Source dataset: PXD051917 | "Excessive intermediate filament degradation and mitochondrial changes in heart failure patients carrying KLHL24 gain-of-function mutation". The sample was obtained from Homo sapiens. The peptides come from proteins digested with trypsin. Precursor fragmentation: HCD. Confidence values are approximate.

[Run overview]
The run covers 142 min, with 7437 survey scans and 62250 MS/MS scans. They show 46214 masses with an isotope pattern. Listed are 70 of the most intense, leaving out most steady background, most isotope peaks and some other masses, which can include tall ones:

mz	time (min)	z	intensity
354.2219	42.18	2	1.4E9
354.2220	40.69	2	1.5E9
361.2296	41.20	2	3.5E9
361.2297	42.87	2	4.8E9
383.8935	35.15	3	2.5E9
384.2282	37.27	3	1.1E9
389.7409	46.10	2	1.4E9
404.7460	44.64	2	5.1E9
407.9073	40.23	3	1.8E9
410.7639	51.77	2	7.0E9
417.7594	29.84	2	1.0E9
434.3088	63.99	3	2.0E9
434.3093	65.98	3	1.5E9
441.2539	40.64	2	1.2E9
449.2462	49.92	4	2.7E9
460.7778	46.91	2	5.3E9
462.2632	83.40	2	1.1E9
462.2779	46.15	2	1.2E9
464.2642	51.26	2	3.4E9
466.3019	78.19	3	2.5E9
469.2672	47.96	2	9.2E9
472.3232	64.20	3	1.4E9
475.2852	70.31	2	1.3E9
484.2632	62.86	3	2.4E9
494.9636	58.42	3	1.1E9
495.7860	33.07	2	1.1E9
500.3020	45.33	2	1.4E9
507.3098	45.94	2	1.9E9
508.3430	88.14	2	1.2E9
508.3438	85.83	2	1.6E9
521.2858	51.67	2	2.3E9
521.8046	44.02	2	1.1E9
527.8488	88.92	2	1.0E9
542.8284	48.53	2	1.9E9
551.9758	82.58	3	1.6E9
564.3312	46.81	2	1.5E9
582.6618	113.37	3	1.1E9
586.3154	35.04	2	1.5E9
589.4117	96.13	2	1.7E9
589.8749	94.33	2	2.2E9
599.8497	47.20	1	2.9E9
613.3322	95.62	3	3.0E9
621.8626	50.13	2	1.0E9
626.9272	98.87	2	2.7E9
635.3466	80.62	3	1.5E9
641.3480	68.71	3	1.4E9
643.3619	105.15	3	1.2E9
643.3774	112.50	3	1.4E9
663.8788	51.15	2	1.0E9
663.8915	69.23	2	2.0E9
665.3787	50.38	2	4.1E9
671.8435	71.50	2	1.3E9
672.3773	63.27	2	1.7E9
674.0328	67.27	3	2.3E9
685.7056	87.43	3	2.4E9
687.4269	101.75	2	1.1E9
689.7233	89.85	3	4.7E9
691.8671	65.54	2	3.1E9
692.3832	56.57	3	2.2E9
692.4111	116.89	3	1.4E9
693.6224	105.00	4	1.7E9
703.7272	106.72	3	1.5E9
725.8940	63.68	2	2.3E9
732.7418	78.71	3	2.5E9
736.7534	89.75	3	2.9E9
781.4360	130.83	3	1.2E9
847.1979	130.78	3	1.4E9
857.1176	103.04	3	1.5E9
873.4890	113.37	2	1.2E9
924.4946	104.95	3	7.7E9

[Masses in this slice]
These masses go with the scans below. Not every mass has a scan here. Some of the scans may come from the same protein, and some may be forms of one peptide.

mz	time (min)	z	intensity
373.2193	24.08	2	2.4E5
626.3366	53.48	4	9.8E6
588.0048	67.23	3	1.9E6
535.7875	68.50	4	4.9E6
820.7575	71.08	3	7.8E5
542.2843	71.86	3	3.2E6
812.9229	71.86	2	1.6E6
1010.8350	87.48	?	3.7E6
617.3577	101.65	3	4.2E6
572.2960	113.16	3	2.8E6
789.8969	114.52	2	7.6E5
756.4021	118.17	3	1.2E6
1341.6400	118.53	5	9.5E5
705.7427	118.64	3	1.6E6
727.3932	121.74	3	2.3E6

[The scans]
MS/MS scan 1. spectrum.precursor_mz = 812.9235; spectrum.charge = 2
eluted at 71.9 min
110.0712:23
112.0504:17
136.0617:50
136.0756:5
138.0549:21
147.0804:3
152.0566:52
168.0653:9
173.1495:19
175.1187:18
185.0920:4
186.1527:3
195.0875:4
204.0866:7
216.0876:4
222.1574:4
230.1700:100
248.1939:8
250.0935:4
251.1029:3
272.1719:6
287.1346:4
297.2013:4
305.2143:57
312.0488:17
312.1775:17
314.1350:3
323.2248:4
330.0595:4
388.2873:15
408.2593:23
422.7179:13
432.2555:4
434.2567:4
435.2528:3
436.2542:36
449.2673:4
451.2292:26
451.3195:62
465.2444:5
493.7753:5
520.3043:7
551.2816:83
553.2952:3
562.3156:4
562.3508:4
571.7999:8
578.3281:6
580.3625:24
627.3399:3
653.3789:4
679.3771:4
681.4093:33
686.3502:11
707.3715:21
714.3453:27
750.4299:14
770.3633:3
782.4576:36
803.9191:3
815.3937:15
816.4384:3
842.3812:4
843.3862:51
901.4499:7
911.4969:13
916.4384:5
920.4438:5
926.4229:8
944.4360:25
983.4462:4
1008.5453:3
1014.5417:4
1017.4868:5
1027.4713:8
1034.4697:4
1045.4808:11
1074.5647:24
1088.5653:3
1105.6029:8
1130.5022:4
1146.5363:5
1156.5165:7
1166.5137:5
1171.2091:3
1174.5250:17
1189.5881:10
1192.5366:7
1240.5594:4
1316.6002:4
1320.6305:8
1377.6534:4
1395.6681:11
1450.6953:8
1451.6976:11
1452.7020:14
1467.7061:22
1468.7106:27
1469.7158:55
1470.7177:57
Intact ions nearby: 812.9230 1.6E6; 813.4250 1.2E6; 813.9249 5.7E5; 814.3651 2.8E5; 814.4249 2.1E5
First choice: (tmtpro)-MDYETTEK(tmtpro), probability 99%
From: FH1/FH2 domain-containing protein 3 (FHOD3, Q2V2M9)
Annotation: Y immonium at 136.0756; whole tag at 305.2143; a1 at 408.2593; b1 at 436.2542; y1 at 451.3195; b2 at 551.2816; y2-H2O at 562.3508; y2 at 580.3625; y3 at 681.4093; a3 at 686.3502; b3 at 714.3453; y4 at 782.4576; precursor-H2O^2+ at 803.9191; a4 at 815.3937; b4 at 843.3862; y5 at 911.4969; a5 at 916.4384; b5-H2O at 926.4229; b5 at 944.4360; a6 at 1017.4868; b6-H2O at 1027.4713; b6 at 1045.4808; y6 at 1074.5647; a7 at 1146.5363; b7-H2O at 1156.5165; b7 at 1174.5250; y7 at 1189.5881

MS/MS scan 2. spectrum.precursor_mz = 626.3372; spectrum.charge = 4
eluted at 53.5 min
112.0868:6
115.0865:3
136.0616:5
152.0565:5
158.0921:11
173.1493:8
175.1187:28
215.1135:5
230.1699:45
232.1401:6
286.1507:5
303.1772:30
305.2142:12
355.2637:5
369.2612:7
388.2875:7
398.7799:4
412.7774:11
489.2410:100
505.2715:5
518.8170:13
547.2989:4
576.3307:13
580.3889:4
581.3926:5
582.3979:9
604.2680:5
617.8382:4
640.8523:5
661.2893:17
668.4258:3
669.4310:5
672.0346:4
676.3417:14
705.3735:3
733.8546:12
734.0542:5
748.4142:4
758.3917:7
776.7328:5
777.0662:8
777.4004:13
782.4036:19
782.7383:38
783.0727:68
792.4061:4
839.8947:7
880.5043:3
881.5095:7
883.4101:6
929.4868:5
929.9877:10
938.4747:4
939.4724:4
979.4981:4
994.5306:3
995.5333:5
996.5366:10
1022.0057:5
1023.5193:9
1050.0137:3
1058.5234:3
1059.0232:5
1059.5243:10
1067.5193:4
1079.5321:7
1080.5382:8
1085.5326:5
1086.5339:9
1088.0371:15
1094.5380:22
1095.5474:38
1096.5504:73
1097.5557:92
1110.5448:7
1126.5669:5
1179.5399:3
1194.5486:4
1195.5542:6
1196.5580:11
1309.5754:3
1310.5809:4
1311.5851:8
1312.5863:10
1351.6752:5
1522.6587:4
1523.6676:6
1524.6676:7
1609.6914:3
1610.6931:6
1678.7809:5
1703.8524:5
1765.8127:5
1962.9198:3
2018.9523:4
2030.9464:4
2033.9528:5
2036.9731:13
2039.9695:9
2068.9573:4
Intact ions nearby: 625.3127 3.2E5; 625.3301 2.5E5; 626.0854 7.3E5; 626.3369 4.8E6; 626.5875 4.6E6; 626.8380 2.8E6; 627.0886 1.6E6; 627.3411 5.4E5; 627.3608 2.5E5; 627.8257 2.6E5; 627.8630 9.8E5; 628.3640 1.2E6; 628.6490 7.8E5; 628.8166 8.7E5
First choice: (tmtpro)-K(tmtpro)SPDDEEK(tmtpro)GDGEAGR, probability 99%
From: FH1/FH2 domain-containing protein 3 (FHOD3, Q2V2M9)
Annotation: R-NH3 immonium at 112.0868; y1-NH3 at 158.0921; y1 at 175.1187; y2-NH3 at 215.1135; y2 at 232.1401; y3-NH3 at 286.1507; y3 at 303.1772; whole tag at 305.2142; b1^2+ at 369.2612; b2^2+ at 412.7774; y5 at 489.2410; b4^2+ at 518.8170; y8^2+ at 547.2989; b5^2+ at 576.3307; y6 at 604.2680; b6^2+ at 640.8523; y7 at 661.2893; b10^3+ at 672.0346; y10^2+ at 676.3417; b7^2+ at 705.3735; y11^2+ at 733.8546; b12^3+ at 734.0542; int(EEK(tmtpro)G) at 748.4142; y13^2+ at 839.8947; y14^2+ at 883.4101; y10 at 1351.6752; y13 at 1678.7809; y14 at 1765.8127

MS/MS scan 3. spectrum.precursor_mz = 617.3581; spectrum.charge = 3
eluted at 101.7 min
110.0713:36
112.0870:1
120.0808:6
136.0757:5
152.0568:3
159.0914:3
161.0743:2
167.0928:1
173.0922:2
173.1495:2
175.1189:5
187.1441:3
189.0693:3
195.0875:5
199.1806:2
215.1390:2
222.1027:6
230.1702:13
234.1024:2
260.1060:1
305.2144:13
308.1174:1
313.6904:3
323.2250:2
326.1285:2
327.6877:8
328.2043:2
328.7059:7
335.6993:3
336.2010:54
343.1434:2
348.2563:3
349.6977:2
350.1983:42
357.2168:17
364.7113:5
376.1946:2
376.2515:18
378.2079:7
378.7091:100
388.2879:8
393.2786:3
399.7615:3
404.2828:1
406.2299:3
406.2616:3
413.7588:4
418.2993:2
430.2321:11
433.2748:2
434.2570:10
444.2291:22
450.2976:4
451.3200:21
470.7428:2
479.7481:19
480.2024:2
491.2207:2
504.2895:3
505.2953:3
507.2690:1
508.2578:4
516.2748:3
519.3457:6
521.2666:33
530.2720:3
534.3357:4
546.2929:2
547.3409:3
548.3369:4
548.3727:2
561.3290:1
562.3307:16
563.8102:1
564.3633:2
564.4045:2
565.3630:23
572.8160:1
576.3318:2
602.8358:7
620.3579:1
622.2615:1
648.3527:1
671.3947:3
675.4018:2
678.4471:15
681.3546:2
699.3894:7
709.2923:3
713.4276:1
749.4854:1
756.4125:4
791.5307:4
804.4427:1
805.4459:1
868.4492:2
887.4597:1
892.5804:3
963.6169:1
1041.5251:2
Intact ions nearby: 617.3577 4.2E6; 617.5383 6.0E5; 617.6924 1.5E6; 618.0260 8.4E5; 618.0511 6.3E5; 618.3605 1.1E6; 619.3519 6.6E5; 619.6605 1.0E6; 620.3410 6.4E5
First choice: (tmtpro)-AWHGMATLLNK(tmtpro), probability 99%
From: Kelch-like protein 22 (KLHL22, Q53GT1)
Annotation: H immonium at 110.0713; W immonium at 159.0914; int(GM-CO) at 161.0743; int(HG-CO) at 167.0928; int(AT) at 173.0922; int(TL-CO) at 187.1441; int(GM) at 189.0693; int(HG) at 195.0875; int(TL) at 215.1390; int(GMA) at 260.1060; whole tag at 305.2144; int(HGM) at 326.1285; a1 at 348.2563; b3^2+ at 350.1983; b1 at 376.2515; b4^2+ at 378.7091; b5^2+ at 444.2291; y1 at 451.3200; b6-H2O^2+ at 470.7428; b6^2+ at 479.7481; b7-H2O^2+ at 521.2666; b7^2+ at 530.2720; a2 at 534.3357; y2-NH3 at 548.3369; b2 at 562.3307; y2 at 565.3630; a3 at 671.3947; y3 at 678.4471; b3 at 699.3894; b4 at 756.4125; y4 at 791.5307; b5 at 887.4597; y5 at 892.5804; y6 at 963.6169; b7-H2O at 1041.5251

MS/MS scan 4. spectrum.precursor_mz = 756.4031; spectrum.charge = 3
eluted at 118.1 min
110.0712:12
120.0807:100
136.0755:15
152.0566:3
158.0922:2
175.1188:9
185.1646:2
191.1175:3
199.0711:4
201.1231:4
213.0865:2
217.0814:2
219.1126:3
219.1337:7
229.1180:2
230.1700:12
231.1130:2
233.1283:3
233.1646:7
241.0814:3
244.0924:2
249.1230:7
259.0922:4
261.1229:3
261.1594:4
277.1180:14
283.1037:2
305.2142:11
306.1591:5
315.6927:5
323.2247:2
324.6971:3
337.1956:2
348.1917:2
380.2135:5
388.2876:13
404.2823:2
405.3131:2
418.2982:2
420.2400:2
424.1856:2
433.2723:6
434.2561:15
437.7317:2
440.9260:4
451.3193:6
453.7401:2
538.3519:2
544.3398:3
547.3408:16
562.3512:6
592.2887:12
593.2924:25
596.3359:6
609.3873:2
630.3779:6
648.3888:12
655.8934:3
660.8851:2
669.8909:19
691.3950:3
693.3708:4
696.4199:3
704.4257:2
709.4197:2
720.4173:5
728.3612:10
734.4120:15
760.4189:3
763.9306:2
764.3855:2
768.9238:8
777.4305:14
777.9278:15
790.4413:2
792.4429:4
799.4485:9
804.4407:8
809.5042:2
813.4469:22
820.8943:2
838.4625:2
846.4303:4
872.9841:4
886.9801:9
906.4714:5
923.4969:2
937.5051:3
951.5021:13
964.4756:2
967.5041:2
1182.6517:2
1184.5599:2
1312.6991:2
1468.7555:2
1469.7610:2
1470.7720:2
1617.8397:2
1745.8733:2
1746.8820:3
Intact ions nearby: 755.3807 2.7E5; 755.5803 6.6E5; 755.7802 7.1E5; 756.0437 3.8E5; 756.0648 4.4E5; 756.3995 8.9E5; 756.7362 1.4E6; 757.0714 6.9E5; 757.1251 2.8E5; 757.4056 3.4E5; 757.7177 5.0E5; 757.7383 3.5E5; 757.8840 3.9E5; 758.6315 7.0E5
First choice: (tmtpro)-ELTEEK(tmtpro)ESAFEFLS, probability 99%
From: Malate dehydrogenase, cytoplasmic (MDH1, P40925)
Annotation: F immonium at 120.0807; int(AF-CO) at 191.1175; int(ES-H2O) at 199.0711; y2-H2O at 201.1231; int(ES) at 217.0814; int(AF) at 219.1126; y2 at 219.1337; int(FL-CO) at 233.1646; int(EE-H2O) at 241.0814; int(FE-CO) at 249.1230; int(EE) at 259.0922; int(FL) at 261.1594; int(FE) at 277.1180; whole tag at 305.2142; y3-H2O at 348.1917; int(FEF) at 424.1856; b1 at 434.2561; int(EK(tmtpro)-H2O) at 544.3398; b2 at 547.3408; int(EK(tmtpro)) at 562.3512; b3-H2O at 630.3779; b3 at 648.3888; b6-H2O^2+ at 660.8851; b6^2+ at 669.8909; int(EEK(tmtpro)) at 691.3950; int(K(tmtpro)ESA) at 720.4173; b7^2+ at 734.4120; b8-H2O^2+ at 768.9238; b4 at 777.4305; b8^2+ at 777.9278; int(TEEK(tmtpro)) at 792.4429; b9-H2O^2+ at 804.4407; b9^2+ at 813.4469; b10^2+ at 886.9801; b5 at 906.4714; b11^2+ at 951.5021

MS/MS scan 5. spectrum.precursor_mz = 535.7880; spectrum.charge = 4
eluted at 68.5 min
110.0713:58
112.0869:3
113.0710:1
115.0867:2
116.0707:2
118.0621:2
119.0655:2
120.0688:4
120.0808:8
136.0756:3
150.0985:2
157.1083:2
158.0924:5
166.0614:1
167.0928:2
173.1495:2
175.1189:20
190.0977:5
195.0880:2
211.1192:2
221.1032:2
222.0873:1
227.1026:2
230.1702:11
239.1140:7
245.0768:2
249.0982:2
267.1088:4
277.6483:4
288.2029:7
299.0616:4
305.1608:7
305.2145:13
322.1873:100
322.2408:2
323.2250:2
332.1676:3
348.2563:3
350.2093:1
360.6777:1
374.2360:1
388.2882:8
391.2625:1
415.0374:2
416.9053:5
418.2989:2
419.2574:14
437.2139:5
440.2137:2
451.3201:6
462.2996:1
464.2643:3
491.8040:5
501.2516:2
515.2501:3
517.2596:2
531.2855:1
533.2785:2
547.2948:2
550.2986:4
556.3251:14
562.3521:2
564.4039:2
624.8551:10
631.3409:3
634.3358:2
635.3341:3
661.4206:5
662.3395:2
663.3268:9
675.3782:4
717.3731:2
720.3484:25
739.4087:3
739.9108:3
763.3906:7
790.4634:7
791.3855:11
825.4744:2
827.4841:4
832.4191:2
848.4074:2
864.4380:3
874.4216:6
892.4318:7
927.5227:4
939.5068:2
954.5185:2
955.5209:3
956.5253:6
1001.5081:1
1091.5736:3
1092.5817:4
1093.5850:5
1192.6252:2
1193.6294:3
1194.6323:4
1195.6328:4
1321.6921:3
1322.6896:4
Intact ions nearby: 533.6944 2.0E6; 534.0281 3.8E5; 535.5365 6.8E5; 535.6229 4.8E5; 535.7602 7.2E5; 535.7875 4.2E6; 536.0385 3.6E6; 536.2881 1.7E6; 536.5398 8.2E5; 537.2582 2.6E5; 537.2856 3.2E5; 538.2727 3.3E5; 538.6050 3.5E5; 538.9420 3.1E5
First choice: (tmtpro)-NDEGATHEK(tmtpro)LDFR, probability 99%
From: AP-3 complex subunit delta-1 (AP3D1, O14617)
Annotation: H immonium at 110.0713; R-NH3 immonium at 112.0869; F immonium at 120.0808; y1-H2O at 157.1083; y1-NH3 at 158.0924; y1 at 175.1189; int(TH-CO) at 211.1192; int(TH-H2O) at 221.1032; int(TH) at 239.1140; int(DE) at 245.0768; int(HE-H2O) at 249.0982; int(HE) at 267.1088; y2-NH3 at 305.1608; whole tag at 305.2145; y2 at 322.1873; a1 at 391.2625; y7^3+ at 416.9053; b1 at 419.2574; y3 at 437.2139; y5^2+ at 491.8040; b7^2+ at 515.2501; b2-NH3 at 517.2596; precursor-H2O^4+ at 531.2855; y4 at 550.2986; y6^2+ at 556.3251; int(EK(tmtpro)) at 562.3521; y7^2+ at 624.8551; a3 at 635.3341; int(K(tmtpro)LD) at 661.4206; b3 at 663.3268; y8^2+ at 675.3782; b4 at 720.3484; y10^2+ at 739.4087; y10^2+ iso1 at 739.9108; a5 at 763.3906; int(EK(tmtpro)LD) at 790.4634; b5 at 791.3855; a6 at 864.4380; b6-H2O at 874.4216; b6 at 892.4318

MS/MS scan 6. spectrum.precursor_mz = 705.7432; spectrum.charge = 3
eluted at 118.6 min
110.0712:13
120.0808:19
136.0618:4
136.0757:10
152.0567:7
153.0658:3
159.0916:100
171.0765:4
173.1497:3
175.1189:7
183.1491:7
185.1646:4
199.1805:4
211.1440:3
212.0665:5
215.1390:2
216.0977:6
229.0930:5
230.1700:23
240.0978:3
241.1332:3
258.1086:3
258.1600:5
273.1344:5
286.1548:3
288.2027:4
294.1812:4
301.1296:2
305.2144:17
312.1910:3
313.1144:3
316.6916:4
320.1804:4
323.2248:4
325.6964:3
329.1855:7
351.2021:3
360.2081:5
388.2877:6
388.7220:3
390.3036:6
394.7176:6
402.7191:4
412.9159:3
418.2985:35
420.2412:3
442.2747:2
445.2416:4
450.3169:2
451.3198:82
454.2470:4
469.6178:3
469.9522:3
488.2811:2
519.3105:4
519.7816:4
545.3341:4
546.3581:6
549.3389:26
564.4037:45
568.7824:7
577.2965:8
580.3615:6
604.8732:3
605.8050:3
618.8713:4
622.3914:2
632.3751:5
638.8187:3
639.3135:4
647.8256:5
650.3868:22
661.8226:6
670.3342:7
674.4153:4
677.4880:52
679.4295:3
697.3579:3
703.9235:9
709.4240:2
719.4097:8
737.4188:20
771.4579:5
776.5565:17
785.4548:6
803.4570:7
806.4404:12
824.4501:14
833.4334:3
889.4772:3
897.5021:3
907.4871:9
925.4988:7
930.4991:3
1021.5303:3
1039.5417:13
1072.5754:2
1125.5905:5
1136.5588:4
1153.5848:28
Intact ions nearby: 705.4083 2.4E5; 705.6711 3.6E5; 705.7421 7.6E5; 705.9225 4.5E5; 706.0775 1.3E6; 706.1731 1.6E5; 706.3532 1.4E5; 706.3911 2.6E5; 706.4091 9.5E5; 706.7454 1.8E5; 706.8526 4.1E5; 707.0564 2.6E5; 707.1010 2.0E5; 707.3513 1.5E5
First choice: (tmtpro)-LMTSSTNNWVLIK(tmtpro), probability 99%
From: AP-3 complex subunit delta-1 (AP3D1, O14617)
Annotation: W immonium at 159.0916; int(TN) at 216.0977; int(NN) at 229.0930; int(WV-CO) at 258.1600; int(NW-CO) at 273.1344; int(WV) at 286.1548; int(NW) at 301.1296; whole tag at 305.2144; a1 at 390.3036; b1 at 418.2985; y1 at 451.3198; b2 at 549.3389; y2 at 564.4037; a3 at 622.3914; b3-H2O at 632.3751; b3 at 650.3868; y3 at 677.4880; a4 at 709.4240; b4-H2O at 719.4097; b4 at 737.4188; y4 at 776.5565; b5-H2O at 806.4404; b5 at 824.4501; a6 at 897.5021; b6-H2O at 907.4871; b6 at 925.4988; b7-H2O at 1021.5303; b7 at 1039.5417; a8 at 1125.5905; b8-NH3 at 1136.5588; b8 at 1153.5848
Likely co-fragmented peptide: (tmtpro)-LQQELEAANQSLAELR/3 at m/z 706.39, with y1 at 175.1189; y2 at 288.2027; y4 at 488.2811; b2 at 546.3581; b3 at 674.4153; b4 at 803.4570; y8 at 930.4991; y10 at 1072.5754

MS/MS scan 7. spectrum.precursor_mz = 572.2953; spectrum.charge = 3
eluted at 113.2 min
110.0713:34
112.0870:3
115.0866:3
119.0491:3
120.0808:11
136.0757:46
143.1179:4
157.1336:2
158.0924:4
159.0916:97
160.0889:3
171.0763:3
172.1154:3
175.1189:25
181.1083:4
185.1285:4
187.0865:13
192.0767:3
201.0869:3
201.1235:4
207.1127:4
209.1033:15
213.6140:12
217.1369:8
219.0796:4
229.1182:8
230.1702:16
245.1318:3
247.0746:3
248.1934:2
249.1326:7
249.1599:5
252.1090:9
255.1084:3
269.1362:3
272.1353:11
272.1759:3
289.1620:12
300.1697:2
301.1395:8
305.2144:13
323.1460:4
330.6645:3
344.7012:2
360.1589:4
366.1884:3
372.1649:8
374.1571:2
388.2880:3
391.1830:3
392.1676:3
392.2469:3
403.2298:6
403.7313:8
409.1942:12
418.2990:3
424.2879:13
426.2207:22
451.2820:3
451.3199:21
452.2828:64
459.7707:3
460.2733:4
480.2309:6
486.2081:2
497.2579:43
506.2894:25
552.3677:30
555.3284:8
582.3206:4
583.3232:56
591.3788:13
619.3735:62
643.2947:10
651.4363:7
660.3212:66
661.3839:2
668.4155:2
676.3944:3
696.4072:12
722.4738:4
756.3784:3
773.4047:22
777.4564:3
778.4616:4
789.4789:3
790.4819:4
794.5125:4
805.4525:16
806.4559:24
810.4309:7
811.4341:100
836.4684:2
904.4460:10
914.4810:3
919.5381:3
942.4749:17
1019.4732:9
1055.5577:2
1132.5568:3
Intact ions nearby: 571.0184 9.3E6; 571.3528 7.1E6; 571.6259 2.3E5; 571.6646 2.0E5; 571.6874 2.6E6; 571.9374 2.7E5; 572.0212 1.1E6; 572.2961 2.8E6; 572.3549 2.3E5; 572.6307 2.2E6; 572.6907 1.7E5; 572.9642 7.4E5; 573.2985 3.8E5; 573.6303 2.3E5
First choice: (tmtpro)-FMLDMLYAHNR, probability 99%
From: FH1/FH2 domain-containing protein 3 (FHOD3, Q2V2M9)
Annotation: H immonium at 110.0713; R-NH3 immonium at 112.0870; F immonium at 120.0808; Y immonium at 136.0757; y1-NH3 at 158.0924; y1 at 175.1189; int(AH-CO) at 181.1083; int(LD-CO) at 201.1235; int(AH) at 209.1033; y3^2+ at 213.6140; int(ML-CO) at 217.1369; int(DM-CO) at 219.0796; int(LD) at 229.1182; int(ML) at 245.1318; int(DM) at 247.0746; y4^2+ at 249.1326; int(HN) at 252.1090; y2-NH3 at 272.1353; y2 at 289.1620; whole tag at 305.2144; int(AHN) at 323.1460; y5^2+ at 330.6645; int(MLD) at 360.1589; int(YAH) at 372.1649; y3-NH3 at 409.1942; a1 at 424.2879; y3 at 426.2207; b1 at 452.2828; y4-NH3 at 480.2309; int(YAHN) at 486.2081; y4 at 497.2579; a2 at 555.3284; b2 at 583.3232; y5-NH3 at 643.2947; y5 at 660.3212; a3 at 668.4155; b3 at 696.4072; y6-NH3 at 756.3784; y6 at 773.4047; b4 at 811.4341; y7 at 904.4460; a5 at 914.4810; b5 at 942.4749; y8 at 1019.4732; b6 at 1055.5577; y9 at 1132.5568
Likely co-fragmented peptide: (tmtpro)-SNIWLAAVTK(tmtpro)/3 at m/z 571.02, with y1 at 451.3199; b2 at 506.2894; y2 at 552.3677; b3 at 619.3735; y3 at 651.4363; y4 at 722.4738; b4 at 805.4525

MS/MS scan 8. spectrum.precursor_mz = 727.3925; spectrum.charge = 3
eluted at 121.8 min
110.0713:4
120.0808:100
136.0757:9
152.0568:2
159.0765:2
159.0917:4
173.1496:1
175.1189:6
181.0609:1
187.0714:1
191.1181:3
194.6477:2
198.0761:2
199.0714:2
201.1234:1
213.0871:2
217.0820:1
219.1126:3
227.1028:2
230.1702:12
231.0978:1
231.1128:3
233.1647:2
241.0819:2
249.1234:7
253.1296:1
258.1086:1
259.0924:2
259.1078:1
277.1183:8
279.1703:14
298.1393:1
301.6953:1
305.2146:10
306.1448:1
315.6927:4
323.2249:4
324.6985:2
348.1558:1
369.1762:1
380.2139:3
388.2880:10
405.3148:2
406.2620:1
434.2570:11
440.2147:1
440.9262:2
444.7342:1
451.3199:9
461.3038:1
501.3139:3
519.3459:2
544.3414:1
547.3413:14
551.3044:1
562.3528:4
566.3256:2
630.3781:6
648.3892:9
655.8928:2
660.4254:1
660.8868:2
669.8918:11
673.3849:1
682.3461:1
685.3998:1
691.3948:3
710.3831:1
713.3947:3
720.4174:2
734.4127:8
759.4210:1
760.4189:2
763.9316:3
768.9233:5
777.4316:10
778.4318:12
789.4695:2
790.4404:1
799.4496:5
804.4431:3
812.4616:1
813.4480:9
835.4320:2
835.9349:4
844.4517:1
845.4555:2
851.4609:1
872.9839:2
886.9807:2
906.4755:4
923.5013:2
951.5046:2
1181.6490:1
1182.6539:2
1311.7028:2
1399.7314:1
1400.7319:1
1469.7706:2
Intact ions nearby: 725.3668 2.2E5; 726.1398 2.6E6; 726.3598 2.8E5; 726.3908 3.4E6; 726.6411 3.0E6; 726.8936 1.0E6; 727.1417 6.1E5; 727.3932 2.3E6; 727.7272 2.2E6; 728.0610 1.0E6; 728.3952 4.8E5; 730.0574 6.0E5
Compared with scan 4, the neutral mass is about 87.03 Da lighter. Shared peaks include that scan's b3, b4, b5, b6^2+, b7^2+, b9^2+, b10^2+ and b11^2+.
First choice: (tmtpro)-ELTEEK(tmtpro)ESAFEFL, probability 99%
From: Malate dehydrogenase, cytoplasmic (MDH1, P40925)
Annotation: F immonium at 120.0808; int(SA) at 159.0765; int(AF-CO) at 191.1181; int(ES-H2O) at 199.0714; int(TE-H2O) at 213.0871; int(ES) at 217.0820; int(AF) at 219.1126; int(TE) at 231.0978; int(EE-H2O) at 241.0819; int(FE-CO) at 249.1234; int(EE) at 259.0924; int(FE-H2O) at 259.1078; int(FE) at 277.1183; y2 at 279.1703; whole tag at 305.2146; int(SAF) at 306.1448; int(AFE) at 348.1558; a1 at 406.2620; b1 at 434.2570; a2 at 519.3459; int(EK(tmtpro)-H2O) at 544.3414; b2 at 547.3413; int(EK(tmtpro)) at 562.3528; b3-H2O at 630.3781; b3 at 648.3892; b6-H2O^2+ at 660.8868; b6^2+ at 669.8918; int(EEK(tmtpro)-H2O) at 673.3849; int(EEK(tmtpro)) at 691.3948; int(K(tmtpro)ESA) at 720.4174; b7^2+ at 734.4127; b4-H2O at 759.4210; b8-H2O^2+ at 768.9233; b4 at 777.4316; int(EK(tmtpro)ES) at 778.4318; b9-H2O^2+ at 804.4431; b9^2+ at 813.4480; b10^2+ at 886.9807; b5 at 906.4755; b11^2+ at 951.5046

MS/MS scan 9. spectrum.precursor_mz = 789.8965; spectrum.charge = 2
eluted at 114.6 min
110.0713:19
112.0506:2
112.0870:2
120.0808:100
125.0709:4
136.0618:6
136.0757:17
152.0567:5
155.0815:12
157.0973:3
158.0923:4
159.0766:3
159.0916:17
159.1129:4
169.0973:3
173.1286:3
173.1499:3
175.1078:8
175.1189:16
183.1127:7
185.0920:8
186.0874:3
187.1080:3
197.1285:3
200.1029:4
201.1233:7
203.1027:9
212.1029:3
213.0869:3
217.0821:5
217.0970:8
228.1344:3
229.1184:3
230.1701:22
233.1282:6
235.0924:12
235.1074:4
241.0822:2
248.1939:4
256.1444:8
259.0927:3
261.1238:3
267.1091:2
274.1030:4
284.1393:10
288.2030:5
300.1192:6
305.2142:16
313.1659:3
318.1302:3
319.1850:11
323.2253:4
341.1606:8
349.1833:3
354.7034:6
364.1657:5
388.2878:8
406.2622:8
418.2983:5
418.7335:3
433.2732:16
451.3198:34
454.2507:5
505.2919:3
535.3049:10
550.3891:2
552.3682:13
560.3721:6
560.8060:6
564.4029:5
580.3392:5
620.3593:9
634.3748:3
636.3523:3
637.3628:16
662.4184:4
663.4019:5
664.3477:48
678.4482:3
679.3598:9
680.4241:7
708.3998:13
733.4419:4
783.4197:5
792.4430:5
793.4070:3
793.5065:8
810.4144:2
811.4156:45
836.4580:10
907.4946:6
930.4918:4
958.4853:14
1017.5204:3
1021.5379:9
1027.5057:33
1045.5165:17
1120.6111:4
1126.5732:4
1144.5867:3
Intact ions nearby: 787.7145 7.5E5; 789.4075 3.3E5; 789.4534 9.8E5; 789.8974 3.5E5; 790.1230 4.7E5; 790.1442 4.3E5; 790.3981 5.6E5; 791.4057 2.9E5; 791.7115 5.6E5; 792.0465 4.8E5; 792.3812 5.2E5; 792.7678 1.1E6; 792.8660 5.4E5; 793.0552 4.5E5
First choice: (tmtpro)-TEEFFSVVTTD, probability 99%
From: Isoform 2 of Nuclear receptor coactivator 1 (NCOA1, Q15788-2)
Annotation: F immonium at 120.0808; y2-H2O at 217.0821; y2 at 235.0924; whole tag at 305.2142; y3-H2O at 318.1302; b1 at 406.2622; b2 at 535.3049; a3 at 636.3523; b3 at 664.3477; a4 at 783.4197; b4-H2O at 793.4070; b4 at 811.4156; a5 at 930.4918; b5 at 958.4853; a6 at 1017.5204; b6-H2O at 1027.5057; b6 at 1045.5165; b7-H2O at 1126.5732; b7 at 1144.5867

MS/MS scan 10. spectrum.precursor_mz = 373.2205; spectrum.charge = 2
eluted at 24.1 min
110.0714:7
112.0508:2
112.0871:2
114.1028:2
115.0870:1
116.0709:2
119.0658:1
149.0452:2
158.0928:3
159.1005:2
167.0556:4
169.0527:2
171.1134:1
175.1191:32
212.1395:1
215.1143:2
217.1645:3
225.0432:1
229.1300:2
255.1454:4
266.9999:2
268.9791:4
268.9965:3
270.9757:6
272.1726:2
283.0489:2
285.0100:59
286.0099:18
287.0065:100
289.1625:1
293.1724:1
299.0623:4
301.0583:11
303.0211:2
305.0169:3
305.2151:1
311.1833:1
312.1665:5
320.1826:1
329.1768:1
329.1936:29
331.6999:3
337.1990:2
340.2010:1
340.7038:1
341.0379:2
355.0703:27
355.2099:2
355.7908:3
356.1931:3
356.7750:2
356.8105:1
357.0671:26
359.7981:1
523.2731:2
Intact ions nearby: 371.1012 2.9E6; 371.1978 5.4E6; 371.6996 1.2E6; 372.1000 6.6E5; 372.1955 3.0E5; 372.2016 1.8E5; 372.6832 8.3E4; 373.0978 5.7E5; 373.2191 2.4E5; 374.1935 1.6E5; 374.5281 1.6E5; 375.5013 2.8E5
First choice: unassigned

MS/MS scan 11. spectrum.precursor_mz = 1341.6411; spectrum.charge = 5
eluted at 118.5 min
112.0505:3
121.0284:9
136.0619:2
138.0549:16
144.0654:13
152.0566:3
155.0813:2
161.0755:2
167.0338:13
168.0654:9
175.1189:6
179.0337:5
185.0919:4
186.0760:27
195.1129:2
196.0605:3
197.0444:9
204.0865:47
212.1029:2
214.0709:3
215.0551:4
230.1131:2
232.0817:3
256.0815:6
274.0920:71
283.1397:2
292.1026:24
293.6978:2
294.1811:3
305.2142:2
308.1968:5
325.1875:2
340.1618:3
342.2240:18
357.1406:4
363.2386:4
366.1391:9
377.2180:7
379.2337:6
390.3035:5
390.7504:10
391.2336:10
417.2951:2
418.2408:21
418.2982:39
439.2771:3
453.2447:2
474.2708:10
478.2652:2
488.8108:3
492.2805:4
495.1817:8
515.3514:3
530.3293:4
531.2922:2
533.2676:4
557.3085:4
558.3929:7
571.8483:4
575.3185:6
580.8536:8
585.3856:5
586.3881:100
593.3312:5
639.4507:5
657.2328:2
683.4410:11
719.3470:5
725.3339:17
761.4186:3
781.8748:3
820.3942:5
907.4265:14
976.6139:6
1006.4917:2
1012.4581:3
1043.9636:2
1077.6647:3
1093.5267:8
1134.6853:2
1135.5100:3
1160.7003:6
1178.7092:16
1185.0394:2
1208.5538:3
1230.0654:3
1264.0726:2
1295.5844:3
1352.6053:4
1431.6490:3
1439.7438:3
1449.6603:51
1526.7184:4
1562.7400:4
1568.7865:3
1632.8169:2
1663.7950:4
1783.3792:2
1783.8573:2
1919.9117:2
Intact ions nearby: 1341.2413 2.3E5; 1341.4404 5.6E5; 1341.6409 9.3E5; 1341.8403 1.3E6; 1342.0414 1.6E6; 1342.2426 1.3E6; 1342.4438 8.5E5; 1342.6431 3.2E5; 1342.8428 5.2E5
First choice: unidentified

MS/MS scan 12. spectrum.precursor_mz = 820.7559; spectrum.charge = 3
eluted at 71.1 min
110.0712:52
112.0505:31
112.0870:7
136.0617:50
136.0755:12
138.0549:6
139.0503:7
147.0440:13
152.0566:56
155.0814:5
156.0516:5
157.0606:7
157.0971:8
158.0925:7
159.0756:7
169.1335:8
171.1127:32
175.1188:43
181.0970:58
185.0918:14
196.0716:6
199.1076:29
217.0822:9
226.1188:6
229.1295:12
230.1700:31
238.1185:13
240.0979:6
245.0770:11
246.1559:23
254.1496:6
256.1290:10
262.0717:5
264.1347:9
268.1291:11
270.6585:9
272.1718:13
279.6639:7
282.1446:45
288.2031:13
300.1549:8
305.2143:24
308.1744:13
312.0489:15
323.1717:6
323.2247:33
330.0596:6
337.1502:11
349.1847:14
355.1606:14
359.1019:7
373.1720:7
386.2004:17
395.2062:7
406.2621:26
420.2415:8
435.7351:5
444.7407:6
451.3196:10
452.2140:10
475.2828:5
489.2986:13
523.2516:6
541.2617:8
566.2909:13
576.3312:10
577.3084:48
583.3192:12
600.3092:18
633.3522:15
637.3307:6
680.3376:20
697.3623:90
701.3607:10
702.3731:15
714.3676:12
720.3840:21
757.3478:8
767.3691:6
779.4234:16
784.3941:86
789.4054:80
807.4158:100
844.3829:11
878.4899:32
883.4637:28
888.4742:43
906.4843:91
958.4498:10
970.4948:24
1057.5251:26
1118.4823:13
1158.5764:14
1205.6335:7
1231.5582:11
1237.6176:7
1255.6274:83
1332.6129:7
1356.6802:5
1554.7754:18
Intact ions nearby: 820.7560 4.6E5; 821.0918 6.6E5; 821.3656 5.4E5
First choice: (tmtpro)-PSSGSSVPTTPTSSVSPPQEAR, probability 99%
From: FH1/FH2 domain-containing protein 3 (FHOD3, Q2V2M9)
Annotation: R-NH3 immonium at 112.0870; int(SP-CO) at 157.0971; y1-NH3 at 158.0925; int(PT-CO) at 171.1127; y1 at 175.1188; int(PT-H2O) at 181.0970; int(SP) at 185.0918; int(PT) at 199.1076; int(PQ) at 226.1188; y2-NH3 at 229.1295; y2 at 246.1559; int(SPP-H2O) at 264.1347; int(SPP) at 282.1446; int(PTT) at 300.1549; whole tag at 305.2143; int(PPQ) at 323.1717; int(PQE-H2O) at 337.1502; y6^2+ at 349.1847; int(PQE) at 355.1606; int(PTSS) at 373.1720; int(PPQE) at 452.2140; b2 at 489.2986; int(PPQEA) at 523.2516; b3 at 576.3312; y5 at 600.3092; b4 at 633.3522; y6-NH3 at 680.3376; y6 at 697.3623; b5-H2O at 702.3731; b5 at 720.3840; y7-NH3 at 767.3691; a6 at 779.4234; y7 at 784.3941; b6-H2O at 789.4054; b6 at 807.4158; a7 at 878.4899; y8 at 883.4637; b7-H2O at 888.4742; b7 at 906.4843; y9 at 970.4948; y10 at 1057.5251; y11 at 1158.5764; b10 at 1205.6335; y12-H2O at 1237.6176; y12 at 1255.6274; y13 at 1356.6802; y15 at 1554.7754

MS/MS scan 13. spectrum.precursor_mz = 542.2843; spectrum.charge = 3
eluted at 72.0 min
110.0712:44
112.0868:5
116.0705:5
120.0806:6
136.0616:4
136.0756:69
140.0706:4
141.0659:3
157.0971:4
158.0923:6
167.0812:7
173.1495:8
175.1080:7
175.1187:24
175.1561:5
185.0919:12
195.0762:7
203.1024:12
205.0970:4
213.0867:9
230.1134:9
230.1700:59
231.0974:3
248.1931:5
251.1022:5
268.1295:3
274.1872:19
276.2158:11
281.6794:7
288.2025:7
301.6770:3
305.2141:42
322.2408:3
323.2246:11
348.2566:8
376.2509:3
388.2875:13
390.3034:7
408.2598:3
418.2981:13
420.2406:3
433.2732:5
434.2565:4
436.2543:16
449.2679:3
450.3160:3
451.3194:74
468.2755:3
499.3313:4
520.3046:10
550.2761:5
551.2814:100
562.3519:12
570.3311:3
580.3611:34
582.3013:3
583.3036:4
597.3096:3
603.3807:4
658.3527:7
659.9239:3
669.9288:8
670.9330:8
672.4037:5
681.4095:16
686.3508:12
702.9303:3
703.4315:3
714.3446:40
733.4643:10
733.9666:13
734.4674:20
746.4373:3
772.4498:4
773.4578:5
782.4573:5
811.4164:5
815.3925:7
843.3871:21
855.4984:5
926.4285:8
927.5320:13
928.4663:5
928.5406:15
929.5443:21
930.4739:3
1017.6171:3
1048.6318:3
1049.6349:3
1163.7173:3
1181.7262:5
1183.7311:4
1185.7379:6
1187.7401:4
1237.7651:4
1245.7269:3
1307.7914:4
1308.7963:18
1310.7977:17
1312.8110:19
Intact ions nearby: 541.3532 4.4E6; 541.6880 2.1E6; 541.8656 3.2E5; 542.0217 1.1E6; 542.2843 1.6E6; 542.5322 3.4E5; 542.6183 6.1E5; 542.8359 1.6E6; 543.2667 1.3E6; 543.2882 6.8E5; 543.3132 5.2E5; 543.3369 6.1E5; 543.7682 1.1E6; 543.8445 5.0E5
The same neutral mass as scan 1, in a different charge state and at about the same time. Shared peaks include scan 1's b1, b2, b3, b4, y1, y2, y3 and y4.
First choice: (tmtpro)-MDYETTEK(tmtpro), probability 99%
From: FH1/FH2 domain-containing protein 3 (FHOD3, Q2V2M9)
Annotation: Y immonium at 136.0756; y2-H2O^2+ at 281.6794; whole tag at 305.2141; a1 at 408.2598; b1 at 436.2543; y1 at 451.3194; b2 at 551.2814; y2-H2O at 562.3519; y2 at 580.3611; y3 at 681.4095; a3 at 686.3508; b3 at 714.3446; y4 at 782.4573; a4 at 815.3925; b4 at 843.3871; b5-H2O at 926.4285

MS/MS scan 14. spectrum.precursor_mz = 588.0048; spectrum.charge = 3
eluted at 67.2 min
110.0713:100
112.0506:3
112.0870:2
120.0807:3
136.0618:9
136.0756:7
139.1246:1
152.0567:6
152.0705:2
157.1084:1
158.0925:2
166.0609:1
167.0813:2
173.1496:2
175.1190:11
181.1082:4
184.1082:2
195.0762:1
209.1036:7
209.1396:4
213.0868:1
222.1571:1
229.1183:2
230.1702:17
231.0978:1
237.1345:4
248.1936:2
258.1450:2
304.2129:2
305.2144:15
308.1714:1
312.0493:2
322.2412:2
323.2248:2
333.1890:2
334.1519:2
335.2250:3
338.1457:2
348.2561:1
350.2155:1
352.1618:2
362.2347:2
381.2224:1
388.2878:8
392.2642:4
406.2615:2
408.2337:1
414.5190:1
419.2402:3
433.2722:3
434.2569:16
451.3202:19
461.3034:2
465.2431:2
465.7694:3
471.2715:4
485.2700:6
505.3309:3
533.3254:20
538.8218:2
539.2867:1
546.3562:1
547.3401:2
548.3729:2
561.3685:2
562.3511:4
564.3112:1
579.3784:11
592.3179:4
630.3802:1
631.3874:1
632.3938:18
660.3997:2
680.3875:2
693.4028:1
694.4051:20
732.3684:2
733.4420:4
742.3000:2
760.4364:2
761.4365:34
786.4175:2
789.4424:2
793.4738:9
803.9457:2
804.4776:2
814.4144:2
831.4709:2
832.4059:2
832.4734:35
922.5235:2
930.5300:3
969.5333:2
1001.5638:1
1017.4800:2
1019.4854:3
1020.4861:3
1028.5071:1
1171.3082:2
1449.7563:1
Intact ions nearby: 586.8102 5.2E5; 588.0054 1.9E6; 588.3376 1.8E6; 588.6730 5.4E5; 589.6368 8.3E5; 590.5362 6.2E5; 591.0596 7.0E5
First choice: (tmtpro)-EVVEAHVDQK(tmtpro), probability 99%
From: Glutamine amidotransferase-like class 1 domain-containing protein 3, mitochondrial (GATD3, P0DPI2)
Annotation: H immonium at 110.0713; int(AH-CO) at 181.1082; int(AH) at 209.1036; int(HV-CO) at 209.1396; int(VE) at 229.1183; int(HV) at 237.1345; whole tag at 305.2144; int(AHV) at 308.1714; int(EAH) at 338.1457; int(HVD) at 352.1618; a1 at 406.2615; b1 at 434.2569; y1 at 451.3202; y5^2+ at 465.7694; b6^2+ at 485.2700; a2 at 505.3309; b2 at 533.3254; y2-H2O at 561.3685; y2-NH3 at 562.3511; y2 at 579.3784; b8^2+ at 592.3179; b3 at 632.3938; y3 at 694.4051; a4 at 733.4420; b4 at 761.4365; y4 at 793.4738; a5 at 804.4776; b5 at 832.4734; y5 at 930.5300; b6 at 969.5333; y6 at 1001.5638

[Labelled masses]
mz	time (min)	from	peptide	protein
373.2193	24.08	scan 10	unassigned	-
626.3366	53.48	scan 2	(tmtpro)-K(tmtpro)SPDDEEK(tmtpro)GDGEAGR	FHOD3
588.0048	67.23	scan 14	(tmtpro)-EVVEAHVDQK(tmtpro)	GATD3
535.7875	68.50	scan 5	(tmtpro)-NDEGATHEK(tmtpro)LDFR	AP3D1
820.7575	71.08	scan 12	(tmtpro)-PSSGSSVPTTPTSSVSPPQEAR	FHOD3
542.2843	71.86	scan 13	(tmtpro)-MDYETTEK(tmtpro)	FHOD3
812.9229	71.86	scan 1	(tmtpro)-MDYETTEK(tmtpro)	FHOD3
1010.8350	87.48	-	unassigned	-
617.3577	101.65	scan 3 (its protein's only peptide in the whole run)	(tmtpro)-AWHGMATLLNK(tmtpro)	KLHL22 (rests on one peptide)
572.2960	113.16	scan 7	(tmtpro)-FMLDMLYAHNR	FHOD3
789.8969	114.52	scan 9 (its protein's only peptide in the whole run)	(tmtpro)-TEEFFSVVTTD	NCOA1 (rests on one peptide)
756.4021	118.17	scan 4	(tmtpro)-ELTEEK(tmtpro)ESAFEFLS	MDH1
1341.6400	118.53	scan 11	unassigned	-
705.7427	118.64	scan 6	(tmtpro)-LMTSSTNNWVLIK(tmtpro)	AP3D1
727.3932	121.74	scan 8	(tmtpro)-ELTEEK(tmtpro)ESAFEFL	MDH1

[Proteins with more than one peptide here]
- Scans 1, 2, 7, 12 and 13: 4 peptides of FH1/FH2 domain-containing protein 3 (FHOD3, Q2V2M9). These scans cover residues 413-434, 677-702 and 1054-1061 of its 1422 residues.
- Scans 4 and 8: 2 peptides of Malate dehydrogenase, cytoplasmic (MDH1, P40925). These scans cover residues 319-332 of its 334 residues.
- Scans 5 and 6: 2 peptides of AP-3 complex subunit delta-1 (AP3D1, O14617). These scans cover residues 228-240 and 1027-1039 of its 1153 residues.